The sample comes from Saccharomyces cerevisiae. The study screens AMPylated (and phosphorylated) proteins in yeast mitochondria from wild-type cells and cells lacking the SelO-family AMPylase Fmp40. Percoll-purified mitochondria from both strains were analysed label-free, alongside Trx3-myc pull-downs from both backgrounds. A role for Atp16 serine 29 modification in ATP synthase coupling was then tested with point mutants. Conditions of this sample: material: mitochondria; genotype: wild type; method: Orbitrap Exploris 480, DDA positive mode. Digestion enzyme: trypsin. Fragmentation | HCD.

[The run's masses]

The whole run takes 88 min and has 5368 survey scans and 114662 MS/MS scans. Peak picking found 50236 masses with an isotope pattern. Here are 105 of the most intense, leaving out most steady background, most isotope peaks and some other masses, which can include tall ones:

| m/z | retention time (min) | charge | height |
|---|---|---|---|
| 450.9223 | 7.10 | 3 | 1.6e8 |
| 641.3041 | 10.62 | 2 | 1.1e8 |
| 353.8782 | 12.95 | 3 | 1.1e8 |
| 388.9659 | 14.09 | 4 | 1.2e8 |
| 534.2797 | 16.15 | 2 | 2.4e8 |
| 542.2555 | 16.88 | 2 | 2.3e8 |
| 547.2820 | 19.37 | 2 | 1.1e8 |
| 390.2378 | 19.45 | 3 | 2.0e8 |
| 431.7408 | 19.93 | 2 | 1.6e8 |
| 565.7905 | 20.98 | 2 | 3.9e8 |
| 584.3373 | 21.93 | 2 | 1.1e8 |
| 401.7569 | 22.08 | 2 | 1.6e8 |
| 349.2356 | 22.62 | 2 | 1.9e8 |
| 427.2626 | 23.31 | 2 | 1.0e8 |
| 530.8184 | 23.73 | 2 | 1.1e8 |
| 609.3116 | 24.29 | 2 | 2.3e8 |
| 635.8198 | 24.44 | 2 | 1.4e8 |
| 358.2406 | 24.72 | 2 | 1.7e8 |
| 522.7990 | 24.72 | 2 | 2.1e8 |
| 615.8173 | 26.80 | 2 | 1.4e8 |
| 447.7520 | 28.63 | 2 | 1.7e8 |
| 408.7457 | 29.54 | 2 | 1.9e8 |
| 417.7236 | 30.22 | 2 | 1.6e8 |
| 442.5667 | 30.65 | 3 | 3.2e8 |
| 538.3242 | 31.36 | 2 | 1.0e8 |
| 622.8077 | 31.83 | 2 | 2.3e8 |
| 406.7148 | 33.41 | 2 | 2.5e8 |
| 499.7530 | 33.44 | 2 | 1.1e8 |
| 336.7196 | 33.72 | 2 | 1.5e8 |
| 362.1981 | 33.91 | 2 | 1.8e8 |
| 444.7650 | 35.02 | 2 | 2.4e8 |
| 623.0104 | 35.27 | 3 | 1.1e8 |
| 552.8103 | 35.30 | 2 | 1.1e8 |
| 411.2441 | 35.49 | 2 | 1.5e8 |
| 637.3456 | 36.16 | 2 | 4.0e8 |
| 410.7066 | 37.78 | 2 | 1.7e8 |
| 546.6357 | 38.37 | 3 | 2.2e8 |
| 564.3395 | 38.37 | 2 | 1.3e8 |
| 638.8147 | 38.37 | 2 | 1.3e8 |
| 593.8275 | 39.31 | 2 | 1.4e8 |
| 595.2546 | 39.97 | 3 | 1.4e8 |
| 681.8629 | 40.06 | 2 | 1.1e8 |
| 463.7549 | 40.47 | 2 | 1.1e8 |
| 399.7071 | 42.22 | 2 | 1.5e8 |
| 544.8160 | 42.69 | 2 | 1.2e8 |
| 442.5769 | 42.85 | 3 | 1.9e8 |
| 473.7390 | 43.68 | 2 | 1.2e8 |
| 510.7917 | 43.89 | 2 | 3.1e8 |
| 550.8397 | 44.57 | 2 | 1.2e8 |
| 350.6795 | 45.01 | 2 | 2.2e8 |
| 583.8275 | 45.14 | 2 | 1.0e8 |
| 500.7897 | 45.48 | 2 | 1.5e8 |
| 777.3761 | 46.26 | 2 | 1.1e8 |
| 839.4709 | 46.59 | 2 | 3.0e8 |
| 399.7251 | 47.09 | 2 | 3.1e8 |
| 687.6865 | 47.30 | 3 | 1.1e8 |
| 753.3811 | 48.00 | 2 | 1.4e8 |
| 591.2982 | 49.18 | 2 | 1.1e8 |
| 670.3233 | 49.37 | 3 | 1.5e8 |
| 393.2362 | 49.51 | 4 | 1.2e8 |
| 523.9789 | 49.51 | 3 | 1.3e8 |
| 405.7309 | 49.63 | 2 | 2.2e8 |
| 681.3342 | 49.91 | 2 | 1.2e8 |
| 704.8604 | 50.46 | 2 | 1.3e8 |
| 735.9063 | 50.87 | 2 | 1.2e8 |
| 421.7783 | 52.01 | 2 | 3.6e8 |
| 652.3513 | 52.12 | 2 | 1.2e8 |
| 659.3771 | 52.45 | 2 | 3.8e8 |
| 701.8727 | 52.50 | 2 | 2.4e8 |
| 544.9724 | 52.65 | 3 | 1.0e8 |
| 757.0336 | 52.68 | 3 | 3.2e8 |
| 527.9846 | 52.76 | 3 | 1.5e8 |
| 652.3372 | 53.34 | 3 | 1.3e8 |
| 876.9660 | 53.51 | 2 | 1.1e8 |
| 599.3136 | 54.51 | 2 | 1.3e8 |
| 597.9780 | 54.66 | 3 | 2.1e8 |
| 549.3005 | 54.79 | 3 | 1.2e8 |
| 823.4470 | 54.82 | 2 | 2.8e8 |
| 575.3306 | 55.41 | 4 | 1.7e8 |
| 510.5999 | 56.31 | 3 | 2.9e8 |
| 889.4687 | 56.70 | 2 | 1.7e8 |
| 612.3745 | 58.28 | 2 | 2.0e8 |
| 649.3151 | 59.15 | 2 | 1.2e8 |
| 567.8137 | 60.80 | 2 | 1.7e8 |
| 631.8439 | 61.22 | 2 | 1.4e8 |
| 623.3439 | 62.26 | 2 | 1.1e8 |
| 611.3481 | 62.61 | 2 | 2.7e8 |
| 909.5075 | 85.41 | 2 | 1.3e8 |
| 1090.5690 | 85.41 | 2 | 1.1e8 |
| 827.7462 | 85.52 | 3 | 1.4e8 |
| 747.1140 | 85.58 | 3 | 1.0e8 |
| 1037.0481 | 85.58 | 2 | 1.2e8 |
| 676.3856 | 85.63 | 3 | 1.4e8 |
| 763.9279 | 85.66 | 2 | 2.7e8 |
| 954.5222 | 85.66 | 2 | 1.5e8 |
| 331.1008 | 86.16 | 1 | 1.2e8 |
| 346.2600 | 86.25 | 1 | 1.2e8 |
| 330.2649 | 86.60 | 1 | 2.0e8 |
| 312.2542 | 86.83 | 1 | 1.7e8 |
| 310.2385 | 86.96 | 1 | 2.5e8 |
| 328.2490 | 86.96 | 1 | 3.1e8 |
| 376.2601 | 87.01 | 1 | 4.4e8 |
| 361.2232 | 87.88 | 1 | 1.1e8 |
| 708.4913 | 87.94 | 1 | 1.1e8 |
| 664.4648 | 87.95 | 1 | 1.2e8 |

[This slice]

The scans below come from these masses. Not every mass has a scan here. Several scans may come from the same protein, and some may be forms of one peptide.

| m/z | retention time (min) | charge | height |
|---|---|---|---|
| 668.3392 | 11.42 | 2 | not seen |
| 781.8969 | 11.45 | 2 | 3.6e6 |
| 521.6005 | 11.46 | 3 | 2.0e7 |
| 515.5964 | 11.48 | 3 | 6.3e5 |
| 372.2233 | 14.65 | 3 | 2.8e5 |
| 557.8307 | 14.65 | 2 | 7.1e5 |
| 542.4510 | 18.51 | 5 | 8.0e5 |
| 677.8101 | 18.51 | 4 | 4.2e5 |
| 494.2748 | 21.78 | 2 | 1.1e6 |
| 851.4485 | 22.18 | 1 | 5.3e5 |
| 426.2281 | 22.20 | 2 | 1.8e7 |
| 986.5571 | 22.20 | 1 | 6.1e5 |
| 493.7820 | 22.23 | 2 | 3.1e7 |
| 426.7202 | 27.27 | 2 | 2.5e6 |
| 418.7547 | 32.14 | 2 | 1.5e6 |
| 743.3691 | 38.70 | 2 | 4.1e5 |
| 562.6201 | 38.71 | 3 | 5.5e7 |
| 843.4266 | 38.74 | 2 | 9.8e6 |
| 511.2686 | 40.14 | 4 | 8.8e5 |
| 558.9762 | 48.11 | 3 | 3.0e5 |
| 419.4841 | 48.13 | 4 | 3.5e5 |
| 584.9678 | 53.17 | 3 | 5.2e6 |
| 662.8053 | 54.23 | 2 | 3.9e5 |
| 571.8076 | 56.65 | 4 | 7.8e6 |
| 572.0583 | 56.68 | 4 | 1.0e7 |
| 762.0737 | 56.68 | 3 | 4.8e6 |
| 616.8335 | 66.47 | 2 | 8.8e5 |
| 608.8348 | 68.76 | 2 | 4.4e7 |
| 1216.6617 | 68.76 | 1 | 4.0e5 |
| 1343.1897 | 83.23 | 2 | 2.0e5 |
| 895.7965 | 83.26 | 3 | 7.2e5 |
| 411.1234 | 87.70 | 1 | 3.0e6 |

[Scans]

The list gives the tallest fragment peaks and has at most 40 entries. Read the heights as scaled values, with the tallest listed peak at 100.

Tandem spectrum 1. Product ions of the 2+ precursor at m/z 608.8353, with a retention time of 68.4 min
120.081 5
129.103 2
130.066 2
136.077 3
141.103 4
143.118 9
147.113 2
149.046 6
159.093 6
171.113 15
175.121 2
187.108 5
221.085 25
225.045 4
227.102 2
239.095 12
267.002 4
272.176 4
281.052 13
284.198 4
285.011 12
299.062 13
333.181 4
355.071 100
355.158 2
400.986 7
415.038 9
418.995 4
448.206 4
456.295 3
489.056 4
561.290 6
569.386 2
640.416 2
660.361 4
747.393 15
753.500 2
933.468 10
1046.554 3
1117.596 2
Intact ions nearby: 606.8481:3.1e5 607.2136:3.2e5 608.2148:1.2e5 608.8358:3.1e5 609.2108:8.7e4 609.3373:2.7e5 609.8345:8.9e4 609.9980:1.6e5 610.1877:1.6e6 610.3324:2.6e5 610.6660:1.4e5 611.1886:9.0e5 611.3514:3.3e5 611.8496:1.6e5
Fragment assignments:
129.103: y1-H2O
143.118: a2
147.113: y1
159.093: immonium W
171.113: b2
284.198: b3
333.181: y3
448.206: y4
561.290: y5
660.361: y6
747.393: y7
933.468: y8
1046.554: y9
1117.596: y10
Leading candidate: VALWSVLDADK, almost certain

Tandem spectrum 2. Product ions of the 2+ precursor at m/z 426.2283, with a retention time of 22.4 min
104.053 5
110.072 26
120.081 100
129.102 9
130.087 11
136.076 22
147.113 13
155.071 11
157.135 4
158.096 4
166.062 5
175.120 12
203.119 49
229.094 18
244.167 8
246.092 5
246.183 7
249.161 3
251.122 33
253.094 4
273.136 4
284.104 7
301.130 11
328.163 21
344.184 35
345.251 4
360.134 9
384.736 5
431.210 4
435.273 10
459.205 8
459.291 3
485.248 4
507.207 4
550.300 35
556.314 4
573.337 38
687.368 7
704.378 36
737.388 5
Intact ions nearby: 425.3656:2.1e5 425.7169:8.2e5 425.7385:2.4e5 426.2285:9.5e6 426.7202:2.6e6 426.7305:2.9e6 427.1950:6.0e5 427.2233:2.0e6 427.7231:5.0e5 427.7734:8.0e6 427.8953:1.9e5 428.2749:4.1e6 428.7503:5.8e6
Fragment assignments:
104.053: immonium M
120.081: immonium F
129.102: y1-H2O
130.087: y1-NH3
147.113: y1
229.094: NN internal
246.092: MN internal
246.183: y2
251.122: a2
328.163: NNV internal
344.184: y6-NH3²⁺
345.251: y3
360.134: MNN internal
459.205: MNNV internal
459.291: y4
507.207: b4
556.314: y5-NH3
573.337: y5
704.378: y6
Leading candidate: FMNNVVK, almost certain

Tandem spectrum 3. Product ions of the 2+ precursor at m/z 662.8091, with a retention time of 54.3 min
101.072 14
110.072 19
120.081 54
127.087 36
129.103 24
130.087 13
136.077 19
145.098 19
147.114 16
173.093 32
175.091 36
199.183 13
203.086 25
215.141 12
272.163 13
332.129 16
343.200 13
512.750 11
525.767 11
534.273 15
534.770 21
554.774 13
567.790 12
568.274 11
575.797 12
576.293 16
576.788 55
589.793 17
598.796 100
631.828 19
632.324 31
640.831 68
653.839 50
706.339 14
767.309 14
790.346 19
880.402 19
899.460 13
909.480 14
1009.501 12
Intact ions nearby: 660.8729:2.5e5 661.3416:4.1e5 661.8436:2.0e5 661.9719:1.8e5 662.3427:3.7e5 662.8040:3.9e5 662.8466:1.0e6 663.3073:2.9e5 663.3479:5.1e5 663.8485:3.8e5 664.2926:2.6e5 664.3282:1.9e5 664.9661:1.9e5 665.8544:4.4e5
Fragment assignments:
129.103: y1-H2O
130.087: y1-NH3
147.114: y1
175.091: a2
203.086: b2
332.129: b3
767.309: y6
880.402: y7
Leading candidate: AMELLDENMMK, more likely than not

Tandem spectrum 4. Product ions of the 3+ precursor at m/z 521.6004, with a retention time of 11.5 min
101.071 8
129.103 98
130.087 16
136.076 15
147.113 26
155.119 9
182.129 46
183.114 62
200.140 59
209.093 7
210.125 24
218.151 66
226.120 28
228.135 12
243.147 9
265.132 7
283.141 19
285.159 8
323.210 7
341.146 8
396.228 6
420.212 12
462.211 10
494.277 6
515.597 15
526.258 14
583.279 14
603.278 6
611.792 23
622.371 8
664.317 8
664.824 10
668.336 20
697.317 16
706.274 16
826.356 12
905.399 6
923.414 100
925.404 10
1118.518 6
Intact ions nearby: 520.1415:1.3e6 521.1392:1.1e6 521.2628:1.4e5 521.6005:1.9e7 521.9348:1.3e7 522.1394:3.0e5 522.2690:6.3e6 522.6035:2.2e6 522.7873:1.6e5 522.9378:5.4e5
Fragment assignments:
101.071: a1
129.103: y1-H2O
130.087: y1-NH3
136.076: immonium Y
147.113: y1
200.140: a2
210.125: b2-H2O
218.151: y2
228.135: b2
243.147: NK internal
285.159: LGN internal
323.210: b3-H2O
341.146: PEN internal
420.212: y4
462.211: y8²⁺
494.277: b5-H2O
515.597: precursor-H2O³⁺
526.258: y9²⁺
583.279: y5
603.278: y11-NH3²⁺
611.792: y11²⁺
622.371: b6-H2O
664.317: b12-H2O²⁺
664.824: b12-H2O²⁺+i
668.336: y12²⁺
697.317: y6
706.274: PENYSD internal
826.356: y7
905.399: y8-H2O
923.414: y8
Leading candidate: QVLGNKPENYSDAK, almost certain

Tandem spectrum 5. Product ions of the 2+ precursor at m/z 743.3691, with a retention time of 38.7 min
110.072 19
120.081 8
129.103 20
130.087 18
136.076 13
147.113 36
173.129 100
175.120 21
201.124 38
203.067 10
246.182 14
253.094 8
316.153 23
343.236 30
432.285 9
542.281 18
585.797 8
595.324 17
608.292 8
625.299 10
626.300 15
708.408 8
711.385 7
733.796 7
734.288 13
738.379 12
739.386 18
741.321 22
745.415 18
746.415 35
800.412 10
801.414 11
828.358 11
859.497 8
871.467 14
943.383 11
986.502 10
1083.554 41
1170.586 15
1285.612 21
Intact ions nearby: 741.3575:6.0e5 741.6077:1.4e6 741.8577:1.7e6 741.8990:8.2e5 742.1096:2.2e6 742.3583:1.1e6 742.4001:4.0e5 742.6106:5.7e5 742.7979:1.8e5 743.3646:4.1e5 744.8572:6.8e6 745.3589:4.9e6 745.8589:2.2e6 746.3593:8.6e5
Fragment assignments:
110.072: immonium H
129.103: y1-H2O
130.087: y1-NH3
136.076: immonium Y
147.113: y1
173.129: a2
201.124: b2
203.067: DS internal
246.182: y2
253.094: HD internal
316.153: b3
343.236: y3
542.281: y9²⁺
585.797: y10²⁺
595.324: y5
626.300: PDYLH internal
708.408: y6
741.321: PDYLHD internal
871.467: y7
986.502: y8
1083.554: y9
1170.586: y10
1285.612: y11
Leading candidate: SLDSPDYLHDPVK, almost certain

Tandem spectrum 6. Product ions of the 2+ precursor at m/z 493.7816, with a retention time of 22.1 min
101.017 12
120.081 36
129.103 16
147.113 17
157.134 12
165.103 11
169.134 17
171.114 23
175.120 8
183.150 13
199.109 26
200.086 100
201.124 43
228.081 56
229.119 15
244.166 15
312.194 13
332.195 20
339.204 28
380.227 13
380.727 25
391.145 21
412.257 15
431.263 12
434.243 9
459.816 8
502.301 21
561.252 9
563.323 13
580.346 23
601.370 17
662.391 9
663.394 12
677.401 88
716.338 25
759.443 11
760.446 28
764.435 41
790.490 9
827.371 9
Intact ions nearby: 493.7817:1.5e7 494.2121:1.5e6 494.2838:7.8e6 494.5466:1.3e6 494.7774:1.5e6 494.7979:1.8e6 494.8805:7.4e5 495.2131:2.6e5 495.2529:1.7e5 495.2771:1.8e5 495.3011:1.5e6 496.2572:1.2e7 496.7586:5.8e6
Fragment assignments:
129.103: y1-H2O
147.113: y1
201.124: a2
229.119: b2
Leading candidate: IDPVNSTLK, highly likely

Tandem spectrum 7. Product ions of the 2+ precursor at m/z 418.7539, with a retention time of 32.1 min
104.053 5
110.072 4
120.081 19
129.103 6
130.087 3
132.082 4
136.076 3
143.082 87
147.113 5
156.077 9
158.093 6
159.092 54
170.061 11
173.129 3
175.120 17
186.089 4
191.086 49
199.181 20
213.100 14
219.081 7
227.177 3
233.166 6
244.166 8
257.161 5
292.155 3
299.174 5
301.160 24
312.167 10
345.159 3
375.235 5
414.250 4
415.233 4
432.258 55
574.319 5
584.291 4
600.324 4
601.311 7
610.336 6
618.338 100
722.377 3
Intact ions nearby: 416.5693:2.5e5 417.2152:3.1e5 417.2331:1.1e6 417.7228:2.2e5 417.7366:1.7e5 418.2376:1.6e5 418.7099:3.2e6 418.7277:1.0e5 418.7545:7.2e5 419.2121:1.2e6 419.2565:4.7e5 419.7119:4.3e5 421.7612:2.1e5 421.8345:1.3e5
Fragment assignments:
110.072: immonium H
156.077: y1
199.181: a2
213.100: y2
227.177: b2
312.167: y3
610.336: y6
Leading candidate: LINAIVGH, about even

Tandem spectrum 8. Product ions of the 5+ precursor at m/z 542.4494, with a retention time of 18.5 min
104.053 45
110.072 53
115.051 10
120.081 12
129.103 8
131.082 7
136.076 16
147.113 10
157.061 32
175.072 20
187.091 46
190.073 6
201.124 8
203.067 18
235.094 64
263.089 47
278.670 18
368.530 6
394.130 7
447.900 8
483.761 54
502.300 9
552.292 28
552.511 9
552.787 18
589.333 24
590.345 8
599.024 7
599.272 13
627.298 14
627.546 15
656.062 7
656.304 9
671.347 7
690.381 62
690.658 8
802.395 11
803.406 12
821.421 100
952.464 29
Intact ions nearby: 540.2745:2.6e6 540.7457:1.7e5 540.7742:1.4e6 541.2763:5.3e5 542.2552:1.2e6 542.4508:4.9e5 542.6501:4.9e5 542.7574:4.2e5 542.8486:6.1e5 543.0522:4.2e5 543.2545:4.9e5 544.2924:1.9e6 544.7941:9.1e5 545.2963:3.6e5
Fragment assignments:
110.072: immonium H
120.081: immonium F
136.076: immonium Y
175.072: a2
203.067: b2
278.670: y4²⁺
368.530: y9³⁺
447.900: y11³⁺
483.761: y8²⁺
552.292: y9²⁺
671.347: y11²⁺
690.658: y17³⁺
802.395: y13²⁺
Leading candidate: SDLDAHSDTYFN(+0.98)THHPSPEQRPR, highly likely

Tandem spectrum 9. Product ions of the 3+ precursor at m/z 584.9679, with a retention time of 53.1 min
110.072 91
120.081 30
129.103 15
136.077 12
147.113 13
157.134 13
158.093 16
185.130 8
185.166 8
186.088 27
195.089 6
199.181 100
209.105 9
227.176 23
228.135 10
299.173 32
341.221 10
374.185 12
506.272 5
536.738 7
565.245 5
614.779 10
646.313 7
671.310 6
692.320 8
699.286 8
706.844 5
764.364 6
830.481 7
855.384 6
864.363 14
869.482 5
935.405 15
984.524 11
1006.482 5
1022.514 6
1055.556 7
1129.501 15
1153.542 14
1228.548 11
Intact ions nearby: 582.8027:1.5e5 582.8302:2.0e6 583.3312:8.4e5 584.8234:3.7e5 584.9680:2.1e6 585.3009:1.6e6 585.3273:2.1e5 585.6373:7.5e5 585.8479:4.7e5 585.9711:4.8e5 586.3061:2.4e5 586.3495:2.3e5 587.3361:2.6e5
Fragment assignments:
110.072: immonium H
120.081: immonium F
157.134: AI-CO internal
158.093: NA-CO internal
185.130: AI internal
186.088: NA internal
195.089: GH internal
199.181: a2
209.105: HA internal
227.176: b2
228.135: IN internal
299.173: INA internal
341.221: b3
374.185: y3
536.738: y10²⁺
565.245: y11²⁺
614.779: y12²⁺
692.320: y6
706.844: y14²⁺
864.363: y8
935.405: y9
1129.501: y11
1228.548: y12
Leading candidate: LINAIVGHAGDGNFHAF, almost certain

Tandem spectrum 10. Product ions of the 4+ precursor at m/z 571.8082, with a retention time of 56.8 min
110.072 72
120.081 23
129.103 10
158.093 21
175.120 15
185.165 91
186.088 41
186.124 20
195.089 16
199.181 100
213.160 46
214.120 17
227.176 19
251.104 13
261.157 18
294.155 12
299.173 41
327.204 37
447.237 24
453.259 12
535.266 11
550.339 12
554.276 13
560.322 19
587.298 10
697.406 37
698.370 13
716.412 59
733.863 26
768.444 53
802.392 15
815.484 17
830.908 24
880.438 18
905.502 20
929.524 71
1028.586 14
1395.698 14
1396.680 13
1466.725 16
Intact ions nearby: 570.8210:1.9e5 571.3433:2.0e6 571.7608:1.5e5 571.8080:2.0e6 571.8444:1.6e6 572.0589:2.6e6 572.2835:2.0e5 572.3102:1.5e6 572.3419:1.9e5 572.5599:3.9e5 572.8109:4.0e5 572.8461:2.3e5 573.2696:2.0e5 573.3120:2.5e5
Compared with scan 9, this peptide measures about 531.32 Da heavier. Recurring here: scan 9's b2. Moved by the same mass, divided by the ion's charge: scan 9's y3 to 905.502 (y7 here), y8 to 1395.698 (y12 here), y9 to 1466.725 (y13 here), y10²⁺ to 802.392 (y14²⁺ here), y11²⁺ to 830.908 (y15²⁺ here).
Fragment assignments:
110.072: immonium H
120.081: immonium F
158.093: y1-NH3
175.120: y1
186.088: NA internal
195.089: GH internal
199.181: a2
227.176: b2
294.155: VGH internal
299.173: INA internal
453.259: y7²⁺
535.266: y14³⁺
550.339: y4
554.276: y15³⁺
587.298: y16³⁺
697.406: y5
733.863: y13²⁺
768.444: y6
802.392: y14²⁺
830.908: y15²⁺
880.438: y16²⁺
905.502: y7
929.524: b10-NH3
1395.698: y12
1466.725: y13
Leading candidate: LINAIVGHAGDGNFHAFIVYR, almost certain
Looks chimeric with: IVNVGVLWNK (2+, m/z 571.34): b2 213.160, y2 261.157, b3 327.204, y3 447.237, y4 560.322, y6 716.412, y7 815.484

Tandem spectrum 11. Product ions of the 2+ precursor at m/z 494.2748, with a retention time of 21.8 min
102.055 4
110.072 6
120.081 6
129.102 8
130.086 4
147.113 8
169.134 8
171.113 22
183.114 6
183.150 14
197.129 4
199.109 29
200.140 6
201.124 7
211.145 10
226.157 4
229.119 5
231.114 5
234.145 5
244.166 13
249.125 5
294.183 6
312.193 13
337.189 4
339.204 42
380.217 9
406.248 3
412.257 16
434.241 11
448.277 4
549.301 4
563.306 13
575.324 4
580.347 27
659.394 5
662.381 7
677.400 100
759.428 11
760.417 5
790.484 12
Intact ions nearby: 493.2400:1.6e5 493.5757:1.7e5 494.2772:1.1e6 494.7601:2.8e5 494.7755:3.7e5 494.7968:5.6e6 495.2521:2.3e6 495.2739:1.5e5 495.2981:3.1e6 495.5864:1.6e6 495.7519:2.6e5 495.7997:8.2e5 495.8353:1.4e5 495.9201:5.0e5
Fragment assignments:
129.102: y1-H2O
130.086: y1-NH3
147.113: y1
201.124: a2
229.119: b2
380.217: y7²⁺
448.277: y4
563.306: y5
662.381: y6
759.428: y7
Leading candidate: IDPVN(+0.98)STLK, highly likely

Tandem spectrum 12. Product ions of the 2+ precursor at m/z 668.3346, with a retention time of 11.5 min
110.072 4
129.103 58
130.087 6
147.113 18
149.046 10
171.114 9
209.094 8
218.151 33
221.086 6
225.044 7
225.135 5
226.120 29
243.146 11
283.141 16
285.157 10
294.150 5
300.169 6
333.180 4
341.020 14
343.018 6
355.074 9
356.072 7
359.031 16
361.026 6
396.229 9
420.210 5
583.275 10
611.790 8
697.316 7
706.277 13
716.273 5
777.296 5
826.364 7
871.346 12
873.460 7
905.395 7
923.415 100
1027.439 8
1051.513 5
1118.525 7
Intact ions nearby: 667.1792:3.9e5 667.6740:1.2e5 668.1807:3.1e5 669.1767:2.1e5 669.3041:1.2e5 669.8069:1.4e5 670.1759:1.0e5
Relative to scan 4, this peptide measures about 227.12 Da lighter. The peaks in common include scan 4's y1, y2, y4, y5, y6, y7, y8 and y11²⁺.
Fragment assignments:
129.103: y1-H2O
130.087: y1-NH3
147.113: y1
171.114: b2
218.151: y2
243.146: NK internal
285.157: b3
300.169: GNK internal
333.180: y3
396.229: b4-NH3
420.210: y4
583.275: y5
611.790: y11²⁺
697.316: y6
826.364: y7
905.395: y8-H2O
923.415: y8
1051.513: y9
1118.525: b10
Leading candidate: LGNKPENYSDAK, almost certain

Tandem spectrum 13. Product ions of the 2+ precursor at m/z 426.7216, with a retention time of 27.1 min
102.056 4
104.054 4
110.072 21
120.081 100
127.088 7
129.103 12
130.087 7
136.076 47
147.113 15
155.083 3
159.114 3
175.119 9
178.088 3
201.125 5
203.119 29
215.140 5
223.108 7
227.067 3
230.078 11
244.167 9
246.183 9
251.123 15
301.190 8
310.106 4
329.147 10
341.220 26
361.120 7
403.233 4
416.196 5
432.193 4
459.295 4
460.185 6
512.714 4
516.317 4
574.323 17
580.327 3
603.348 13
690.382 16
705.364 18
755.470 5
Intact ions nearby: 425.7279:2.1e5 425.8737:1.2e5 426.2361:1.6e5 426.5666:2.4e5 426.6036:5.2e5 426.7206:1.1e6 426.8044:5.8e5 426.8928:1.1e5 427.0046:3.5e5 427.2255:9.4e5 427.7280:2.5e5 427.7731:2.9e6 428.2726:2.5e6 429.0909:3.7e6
Compared with scan 2, this peptide measures about 0.99 Da heavier. Recurring here: that scan's y1, y2 and y4. Moved by the same mass: scan 2's y5 to 574.323, y6 to 705.364.
Fragment assignments:
104.054: immonium M
120.081: immonium F
129.103: y1-H2O
130.087: y1-NH3
147.113: y1
246.183: y2
251.123: a2
329.147: N(+0.98)NV internal
361.120: MN(+0.98)N internal
459.295: y4
460.185: MN(+0.98)NV internal
574.323: y5
705.364: y6
Leading candidate: FMN(+0.98)NVVK, highly likely

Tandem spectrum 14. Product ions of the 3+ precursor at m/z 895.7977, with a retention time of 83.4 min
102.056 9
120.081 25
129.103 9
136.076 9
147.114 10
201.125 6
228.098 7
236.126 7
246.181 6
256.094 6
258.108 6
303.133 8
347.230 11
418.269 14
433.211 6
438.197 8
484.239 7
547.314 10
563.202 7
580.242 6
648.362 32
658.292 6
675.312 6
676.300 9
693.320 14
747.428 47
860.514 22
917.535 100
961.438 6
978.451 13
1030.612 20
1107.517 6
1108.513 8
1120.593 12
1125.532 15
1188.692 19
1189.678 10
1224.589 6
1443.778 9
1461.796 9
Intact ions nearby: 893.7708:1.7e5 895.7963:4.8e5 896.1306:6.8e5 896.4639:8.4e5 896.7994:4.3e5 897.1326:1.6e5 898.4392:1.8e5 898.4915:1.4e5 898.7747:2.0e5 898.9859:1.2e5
Fragment assignments:
102.056: immonium E
120.081: immonium F
129.103: y1-H2O
136.076: immonium Y
147.114: y1
201.125: y4-NH3²⁺
228.098: b3-H2O
246.181: y2
303.133: b4
347.230: y3
418.269: y4
433.211: N(+0.98)GLF internal
547.314: y5
563.202: b6-NH3
580.242: b6
648.362: y6
675.312: b7-H2O
676.300: b7-NH3
693.320: b7
747.428: y7
860.514: y8
917.535: y9
961.438: b10-NH3
978.451: b10
1030.612: y10
1107.517: b11-H2O
1108.513: b11-NH3
1125.532: b11
1188.692: y12
1224.589: b12
1443.778: y15-H2O
1461.796: y15
Leading candidate: SSAGYNLN(+0.98)GLFVGSEGTLGIVTEATVK, highly likely

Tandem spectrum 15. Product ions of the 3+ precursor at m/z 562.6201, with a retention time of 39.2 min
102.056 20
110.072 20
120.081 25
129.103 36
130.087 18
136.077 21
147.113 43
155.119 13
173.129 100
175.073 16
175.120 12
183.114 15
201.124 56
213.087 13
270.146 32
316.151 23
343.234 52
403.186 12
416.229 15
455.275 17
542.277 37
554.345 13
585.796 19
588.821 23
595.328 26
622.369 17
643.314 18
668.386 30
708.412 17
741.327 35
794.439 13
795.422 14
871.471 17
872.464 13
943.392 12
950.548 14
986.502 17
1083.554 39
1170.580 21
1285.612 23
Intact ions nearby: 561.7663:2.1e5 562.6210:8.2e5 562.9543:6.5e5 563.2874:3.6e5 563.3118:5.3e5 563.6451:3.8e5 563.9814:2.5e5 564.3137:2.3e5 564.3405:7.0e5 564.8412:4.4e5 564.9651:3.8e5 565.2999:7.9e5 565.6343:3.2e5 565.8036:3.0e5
Compared with scan 5, the neutral mass is about 200.11 Da heavier. The peaks in common include scan 5's y6, y7, y8, y9, y9²⁺, y10, y10²⁺ and y11.
Fragment assignments:
110.072: immonium H
129.103: y1-H2O
130.087: y1-NH3
136.077: immonium Y
147.113: y1
173.129: a2
175.073: SS internal
183.114: b2-H2O
201.124: b2
213.087: PD internal
270.146: b3-H2O
316.151: SLD internal
343.234: y3
403.186: SSLD internal
542.277: y9²⁺
585.796: y10²⁺
595.328: y5
643.314: y11²⁺
708.412: y6
741.327: PDYLHD internal
871.471: y7
986.502: y8
1083.554: y9
1170.580: y10
1285.612: y11
Leading candidate: LSSLDSPDYLHDPVK, almost certain

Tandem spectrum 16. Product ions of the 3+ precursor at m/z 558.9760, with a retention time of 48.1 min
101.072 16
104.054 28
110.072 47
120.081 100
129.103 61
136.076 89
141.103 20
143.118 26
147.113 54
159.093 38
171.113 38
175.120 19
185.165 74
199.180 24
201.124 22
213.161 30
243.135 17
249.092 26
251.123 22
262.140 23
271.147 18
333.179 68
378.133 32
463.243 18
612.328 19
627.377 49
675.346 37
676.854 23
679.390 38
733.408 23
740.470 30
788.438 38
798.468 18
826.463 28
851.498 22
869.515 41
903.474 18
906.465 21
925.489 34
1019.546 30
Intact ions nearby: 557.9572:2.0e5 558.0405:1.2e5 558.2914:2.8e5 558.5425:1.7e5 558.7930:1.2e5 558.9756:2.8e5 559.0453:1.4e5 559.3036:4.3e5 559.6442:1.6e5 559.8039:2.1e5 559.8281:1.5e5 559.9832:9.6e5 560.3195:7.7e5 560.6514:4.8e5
Against scan 1, this peptide measures about 458.25 Da heavier. The peaks in common include scan 1's b2 and y1. Moved by the same mass: that scan's y4 to 906.465 (y8 here), y5 to 1019.546 (y9 here).
Fragment assignments:
129.103: y1-H2O
143.118: a2
147.113: y1
159.093: immonium W
171.113: b2
262.140: y2
788.438: y14²⁺
906.465: y8
1019.546: y9
Leading candidate: VALWSVLDADKSKDK, highly likely

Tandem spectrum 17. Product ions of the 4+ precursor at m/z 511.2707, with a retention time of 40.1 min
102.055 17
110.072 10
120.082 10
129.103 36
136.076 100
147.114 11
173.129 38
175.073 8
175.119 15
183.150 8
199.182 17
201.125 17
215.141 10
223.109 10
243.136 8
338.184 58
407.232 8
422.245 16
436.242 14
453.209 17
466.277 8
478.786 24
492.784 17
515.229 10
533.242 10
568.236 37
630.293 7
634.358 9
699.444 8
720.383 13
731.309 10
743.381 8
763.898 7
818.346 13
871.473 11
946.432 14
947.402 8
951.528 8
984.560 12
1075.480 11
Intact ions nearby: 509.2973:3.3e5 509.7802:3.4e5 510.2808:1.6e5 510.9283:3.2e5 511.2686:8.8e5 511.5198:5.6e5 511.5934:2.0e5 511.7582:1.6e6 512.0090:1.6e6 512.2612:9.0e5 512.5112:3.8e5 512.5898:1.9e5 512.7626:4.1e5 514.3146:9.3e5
Relative to scan 15, the neutral mass is about 356.22 Da heavier. The peaks in common include scan 15's b2 and y1. Moved by the same mass, divided by the ion's charge: that scan's y3 to 699.444 (y6 here), y5 to 951.528 (y8 here), y9²⁺ to 720.383 (y12²⁺ here), y10²⁺ to 763.898 (y13²⁺ here).
Fragment assignments:
110.072: immonium H
129.103: y1-H2O
136.076: immonium Y
147.114: y1
173.129: a2
201.125: b2
699.444: y6
720.383: y12²⁺
763.898: y13²⁺
951.528: y8
Leading candidate: LSSLDSPDYLHDPVKIDK, highly likely
Looks chimeric with: KGTMKDPIIIESYDDYR (4+, m/z 511.76): y1 175.119, y2 338.184, y3 453.209, y4 568.236, b8 871.473, b9 984.560

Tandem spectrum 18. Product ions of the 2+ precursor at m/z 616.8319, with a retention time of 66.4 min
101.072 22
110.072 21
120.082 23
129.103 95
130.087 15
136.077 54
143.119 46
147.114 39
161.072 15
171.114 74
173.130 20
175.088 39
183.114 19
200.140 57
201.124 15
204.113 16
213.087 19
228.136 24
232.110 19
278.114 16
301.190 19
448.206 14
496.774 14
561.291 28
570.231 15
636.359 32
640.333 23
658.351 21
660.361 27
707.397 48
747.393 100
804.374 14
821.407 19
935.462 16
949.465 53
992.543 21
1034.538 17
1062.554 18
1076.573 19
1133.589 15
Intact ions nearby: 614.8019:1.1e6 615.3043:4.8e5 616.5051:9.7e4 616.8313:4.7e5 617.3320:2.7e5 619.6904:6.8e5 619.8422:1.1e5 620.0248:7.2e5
Against scan 1, the neutral mass is about 15.99 Da heavier. Shared peaks include scan 1's b2, y1, y4, y5, y6 and y7. Moved by the same mass: that scan's y8 to 949.465, y9 to 1062.554, y10 to 1133.589.
Fragment assignments:
129.103: y1-H2O
130.087: y1-NH3
143.119: a2
147.114: y1
171.114: b2
448.206: y4
561.291: y5
660.361: y6
747.393: y7
949.465: y8
1062.554: y9
1133.589: y10
Leading candidate: VALW(+15.99)SVLDADK, highly likely

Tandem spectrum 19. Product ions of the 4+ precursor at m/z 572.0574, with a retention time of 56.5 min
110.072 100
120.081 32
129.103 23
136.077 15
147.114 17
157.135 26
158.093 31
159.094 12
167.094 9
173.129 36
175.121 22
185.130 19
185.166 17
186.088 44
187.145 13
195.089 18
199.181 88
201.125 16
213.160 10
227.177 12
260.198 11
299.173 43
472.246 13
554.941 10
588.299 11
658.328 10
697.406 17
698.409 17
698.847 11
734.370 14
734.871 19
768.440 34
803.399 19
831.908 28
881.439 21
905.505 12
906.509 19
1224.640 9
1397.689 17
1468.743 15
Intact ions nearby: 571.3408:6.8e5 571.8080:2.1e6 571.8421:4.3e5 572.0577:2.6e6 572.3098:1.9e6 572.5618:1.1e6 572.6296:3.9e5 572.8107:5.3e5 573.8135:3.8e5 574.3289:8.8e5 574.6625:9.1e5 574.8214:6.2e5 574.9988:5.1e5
Compared with scan 10, the neutral mass is about 1.00 Da heavier. The peaks in common include scan 10's b2, y1, y5, y6 and y7. Shifted by that mass, divided by the ion's charge: scan 10's y13²⁺ to 734.370.
Fragment assignments:
110.072: immonium H
120.081: immonium F
136.077: immonium Y
157.135: AI-CO internal
158.093: y1-NH3
167.094: GH-CO internal
175.121: y1
185.130: AI internal
185.166: IV-CO internal
186.088: NA internal
195.089: GH internal
199.181: a2
213.160: IV internal
227.177: b2
299.173: INA internal
697.406: y5
698.847: y12²⁺
734.370: y13²⁺
734.871: y13²⁺+i
768.440: y6
905.505: y7
1224.640: y10
Leading candidate: LINAIVGHAGDGN(+0.98)FHAFIVYR, more likely than not; or LINAIVGHAGDGNFHAFIVYR at M+1, less likely
The extra dalton could be deamidation or an isotope peak.

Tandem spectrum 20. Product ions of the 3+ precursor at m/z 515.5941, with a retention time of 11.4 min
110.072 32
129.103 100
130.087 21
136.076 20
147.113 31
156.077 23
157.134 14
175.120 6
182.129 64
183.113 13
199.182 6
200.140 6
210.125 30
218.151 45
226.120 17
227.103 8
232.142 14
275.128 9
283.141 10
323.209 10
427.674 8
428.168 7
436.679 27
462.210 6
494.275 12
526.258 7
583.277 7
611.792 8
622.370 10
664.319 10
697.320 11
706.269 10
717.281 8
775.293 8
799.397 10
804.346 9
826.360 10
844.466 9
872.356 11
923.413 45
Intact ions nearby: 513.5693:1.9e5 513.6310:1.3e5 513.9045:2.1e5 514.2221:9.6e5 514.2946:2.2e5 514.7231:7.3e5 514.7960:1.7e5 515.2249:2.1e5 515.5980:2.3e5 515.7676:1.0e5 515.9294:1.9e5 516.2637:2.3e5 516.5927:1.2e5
Fragment assignments: none made
Leading candidate: unknown

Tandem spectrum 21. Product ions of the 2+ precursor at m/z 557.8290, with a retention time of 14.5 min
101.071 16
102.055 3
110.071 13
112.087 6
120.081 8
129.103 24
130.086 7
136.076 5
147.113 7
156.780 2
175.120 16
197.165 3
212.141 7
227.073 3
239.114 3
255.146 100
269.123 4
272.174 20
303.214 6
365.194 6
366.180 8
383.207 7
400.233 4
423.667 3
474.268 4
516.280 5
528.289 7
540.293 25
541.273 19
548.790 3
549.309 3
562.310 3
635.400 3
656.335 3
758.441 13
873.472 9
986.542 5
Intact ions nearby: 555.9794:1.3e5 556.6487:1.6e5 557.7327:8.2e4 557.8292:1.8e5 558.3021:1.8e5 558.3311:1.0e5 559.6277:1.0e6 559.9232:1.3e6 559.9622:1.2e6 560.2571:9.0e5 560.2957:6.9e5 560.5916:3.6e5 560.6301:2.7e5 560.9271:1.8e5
Fragment assignments:
129.103: y1-H2O
130.086: y1-NH3
147.113: y1
549.309: precursor-NH3²⁺
562.310: y5
758.441: y7
873.472: y8
986.542: y9
Leading candidate: KIDPVNSTLK, highly likely

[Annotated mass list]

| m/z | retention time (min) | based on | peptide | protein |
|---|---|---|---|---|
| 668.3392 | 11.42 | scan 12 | LGNKPENYSDAK | DLD1 |
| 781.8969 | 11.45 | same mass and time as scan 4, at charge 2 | QVLGNKPENYSDAK | DLD1 |
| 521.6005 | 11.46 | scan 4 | QVLGNKPENYSDAK | DLD1 |
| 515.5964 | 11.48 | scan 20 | no label | - |
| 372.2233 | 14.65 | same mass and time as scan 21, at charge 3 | KIDPVNSTLK | DLD1 |
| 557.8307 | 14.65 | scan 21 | KIDPVNSTLK | DLD1 |
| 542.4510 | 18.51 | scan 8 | SDLDAHSDTYFN(+0.98)THHPSPEQRPR | DLD1 |
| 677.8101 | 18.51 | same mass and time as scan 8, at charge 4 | SDLDAHSDTYFN(+0.98)THHPSPEQRPR | DLD1 |
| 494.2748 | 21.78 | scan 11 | IDPVN(+0.98)STLK | DLD1 |
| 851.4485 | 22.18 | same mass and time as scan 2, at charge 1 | FMNNVVK | DLD1 |
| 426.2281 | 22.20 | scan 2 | FMNNVVK | DLD1 |
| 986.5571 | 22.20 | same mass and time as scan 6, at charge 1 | IDPVNSTLK | DLD1 |
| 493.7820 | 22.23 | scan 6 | IDPVNSTLK | DLD1 |
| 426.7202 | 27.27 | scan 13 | FMN(+0.98)NVVK | DLD1 |
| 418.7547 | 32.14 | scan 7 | LINAIVGH (uncertain) | DLD1, if the peptide is right |
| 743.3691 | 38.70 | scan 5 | SLDSPDYLHDPVK | DLD1 |
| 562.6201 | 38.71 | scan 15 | LSSLDSPDYLHDPVK | DLD1 |
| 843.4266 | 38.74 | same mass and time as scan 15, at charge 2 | LSSLDSPDYLHDPVK | DLD1 |
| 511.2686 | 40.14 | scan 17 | LSSLDSPDYLHDPVKIDK | DLD1 |
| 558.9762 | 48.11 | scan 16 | VALWSVLDADKSKDK | DLD1 |
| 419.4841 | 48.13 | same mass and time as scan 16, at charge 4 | VALWSVLDADKSKDK | DLD1 |
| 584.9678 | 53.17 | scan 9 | LINAIVGHAGDGNFHAF | DLD1 |
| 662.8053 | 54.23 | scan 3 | AMELLDENMMK (uncertain) | DLD1, if the peptide is right |
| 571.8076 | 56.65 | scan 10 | LINAIVGHAGDGNFHAFIVYR | DLD1 |
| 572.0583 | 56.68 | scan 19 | LINAIVGHAGDGN(+0.98)FHAFIVYR (uncertain) | DLD1 |
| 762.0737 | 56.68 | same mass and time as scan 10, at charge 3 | LINAIVGHAGDGNFHAFIVYR | DLD1 |
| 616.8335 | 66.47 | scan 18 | VALW(+15.99)SVLDADK | DLD1 |
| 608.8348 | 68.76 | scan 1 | VALWSVLDADK | DLD1 |
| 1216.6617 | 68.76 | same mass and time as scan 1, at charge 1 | VALWSVLDADK | DLD1 |
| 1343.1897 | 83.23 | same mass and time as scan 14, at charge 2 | SSAGYNLN(+0.98)GLFVGSEGTLGIVTEATVK | DLD1 |
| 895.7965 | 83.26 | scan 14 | SSAGYNLN(+0.98)GLFVGSEGTLGIVTEATVK | DLD1 |
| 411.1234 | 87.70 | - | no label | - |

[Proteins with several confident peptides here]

- Scans 1, 2, 4, 5, 6, 8, 9, 10, 11, 12, 13, 14, 15, 16, 17, 18, 19 and 21: 14 peptides of D-lactate dehydrogenase [cytochrome] 1, mitochondrial (DLD1, P32891). These scans cover residues 82-109, 116-152, 206-212, 297-323, 438-452 and 484-504 of its 587 residues. Scans 3 and 7 may belong here too.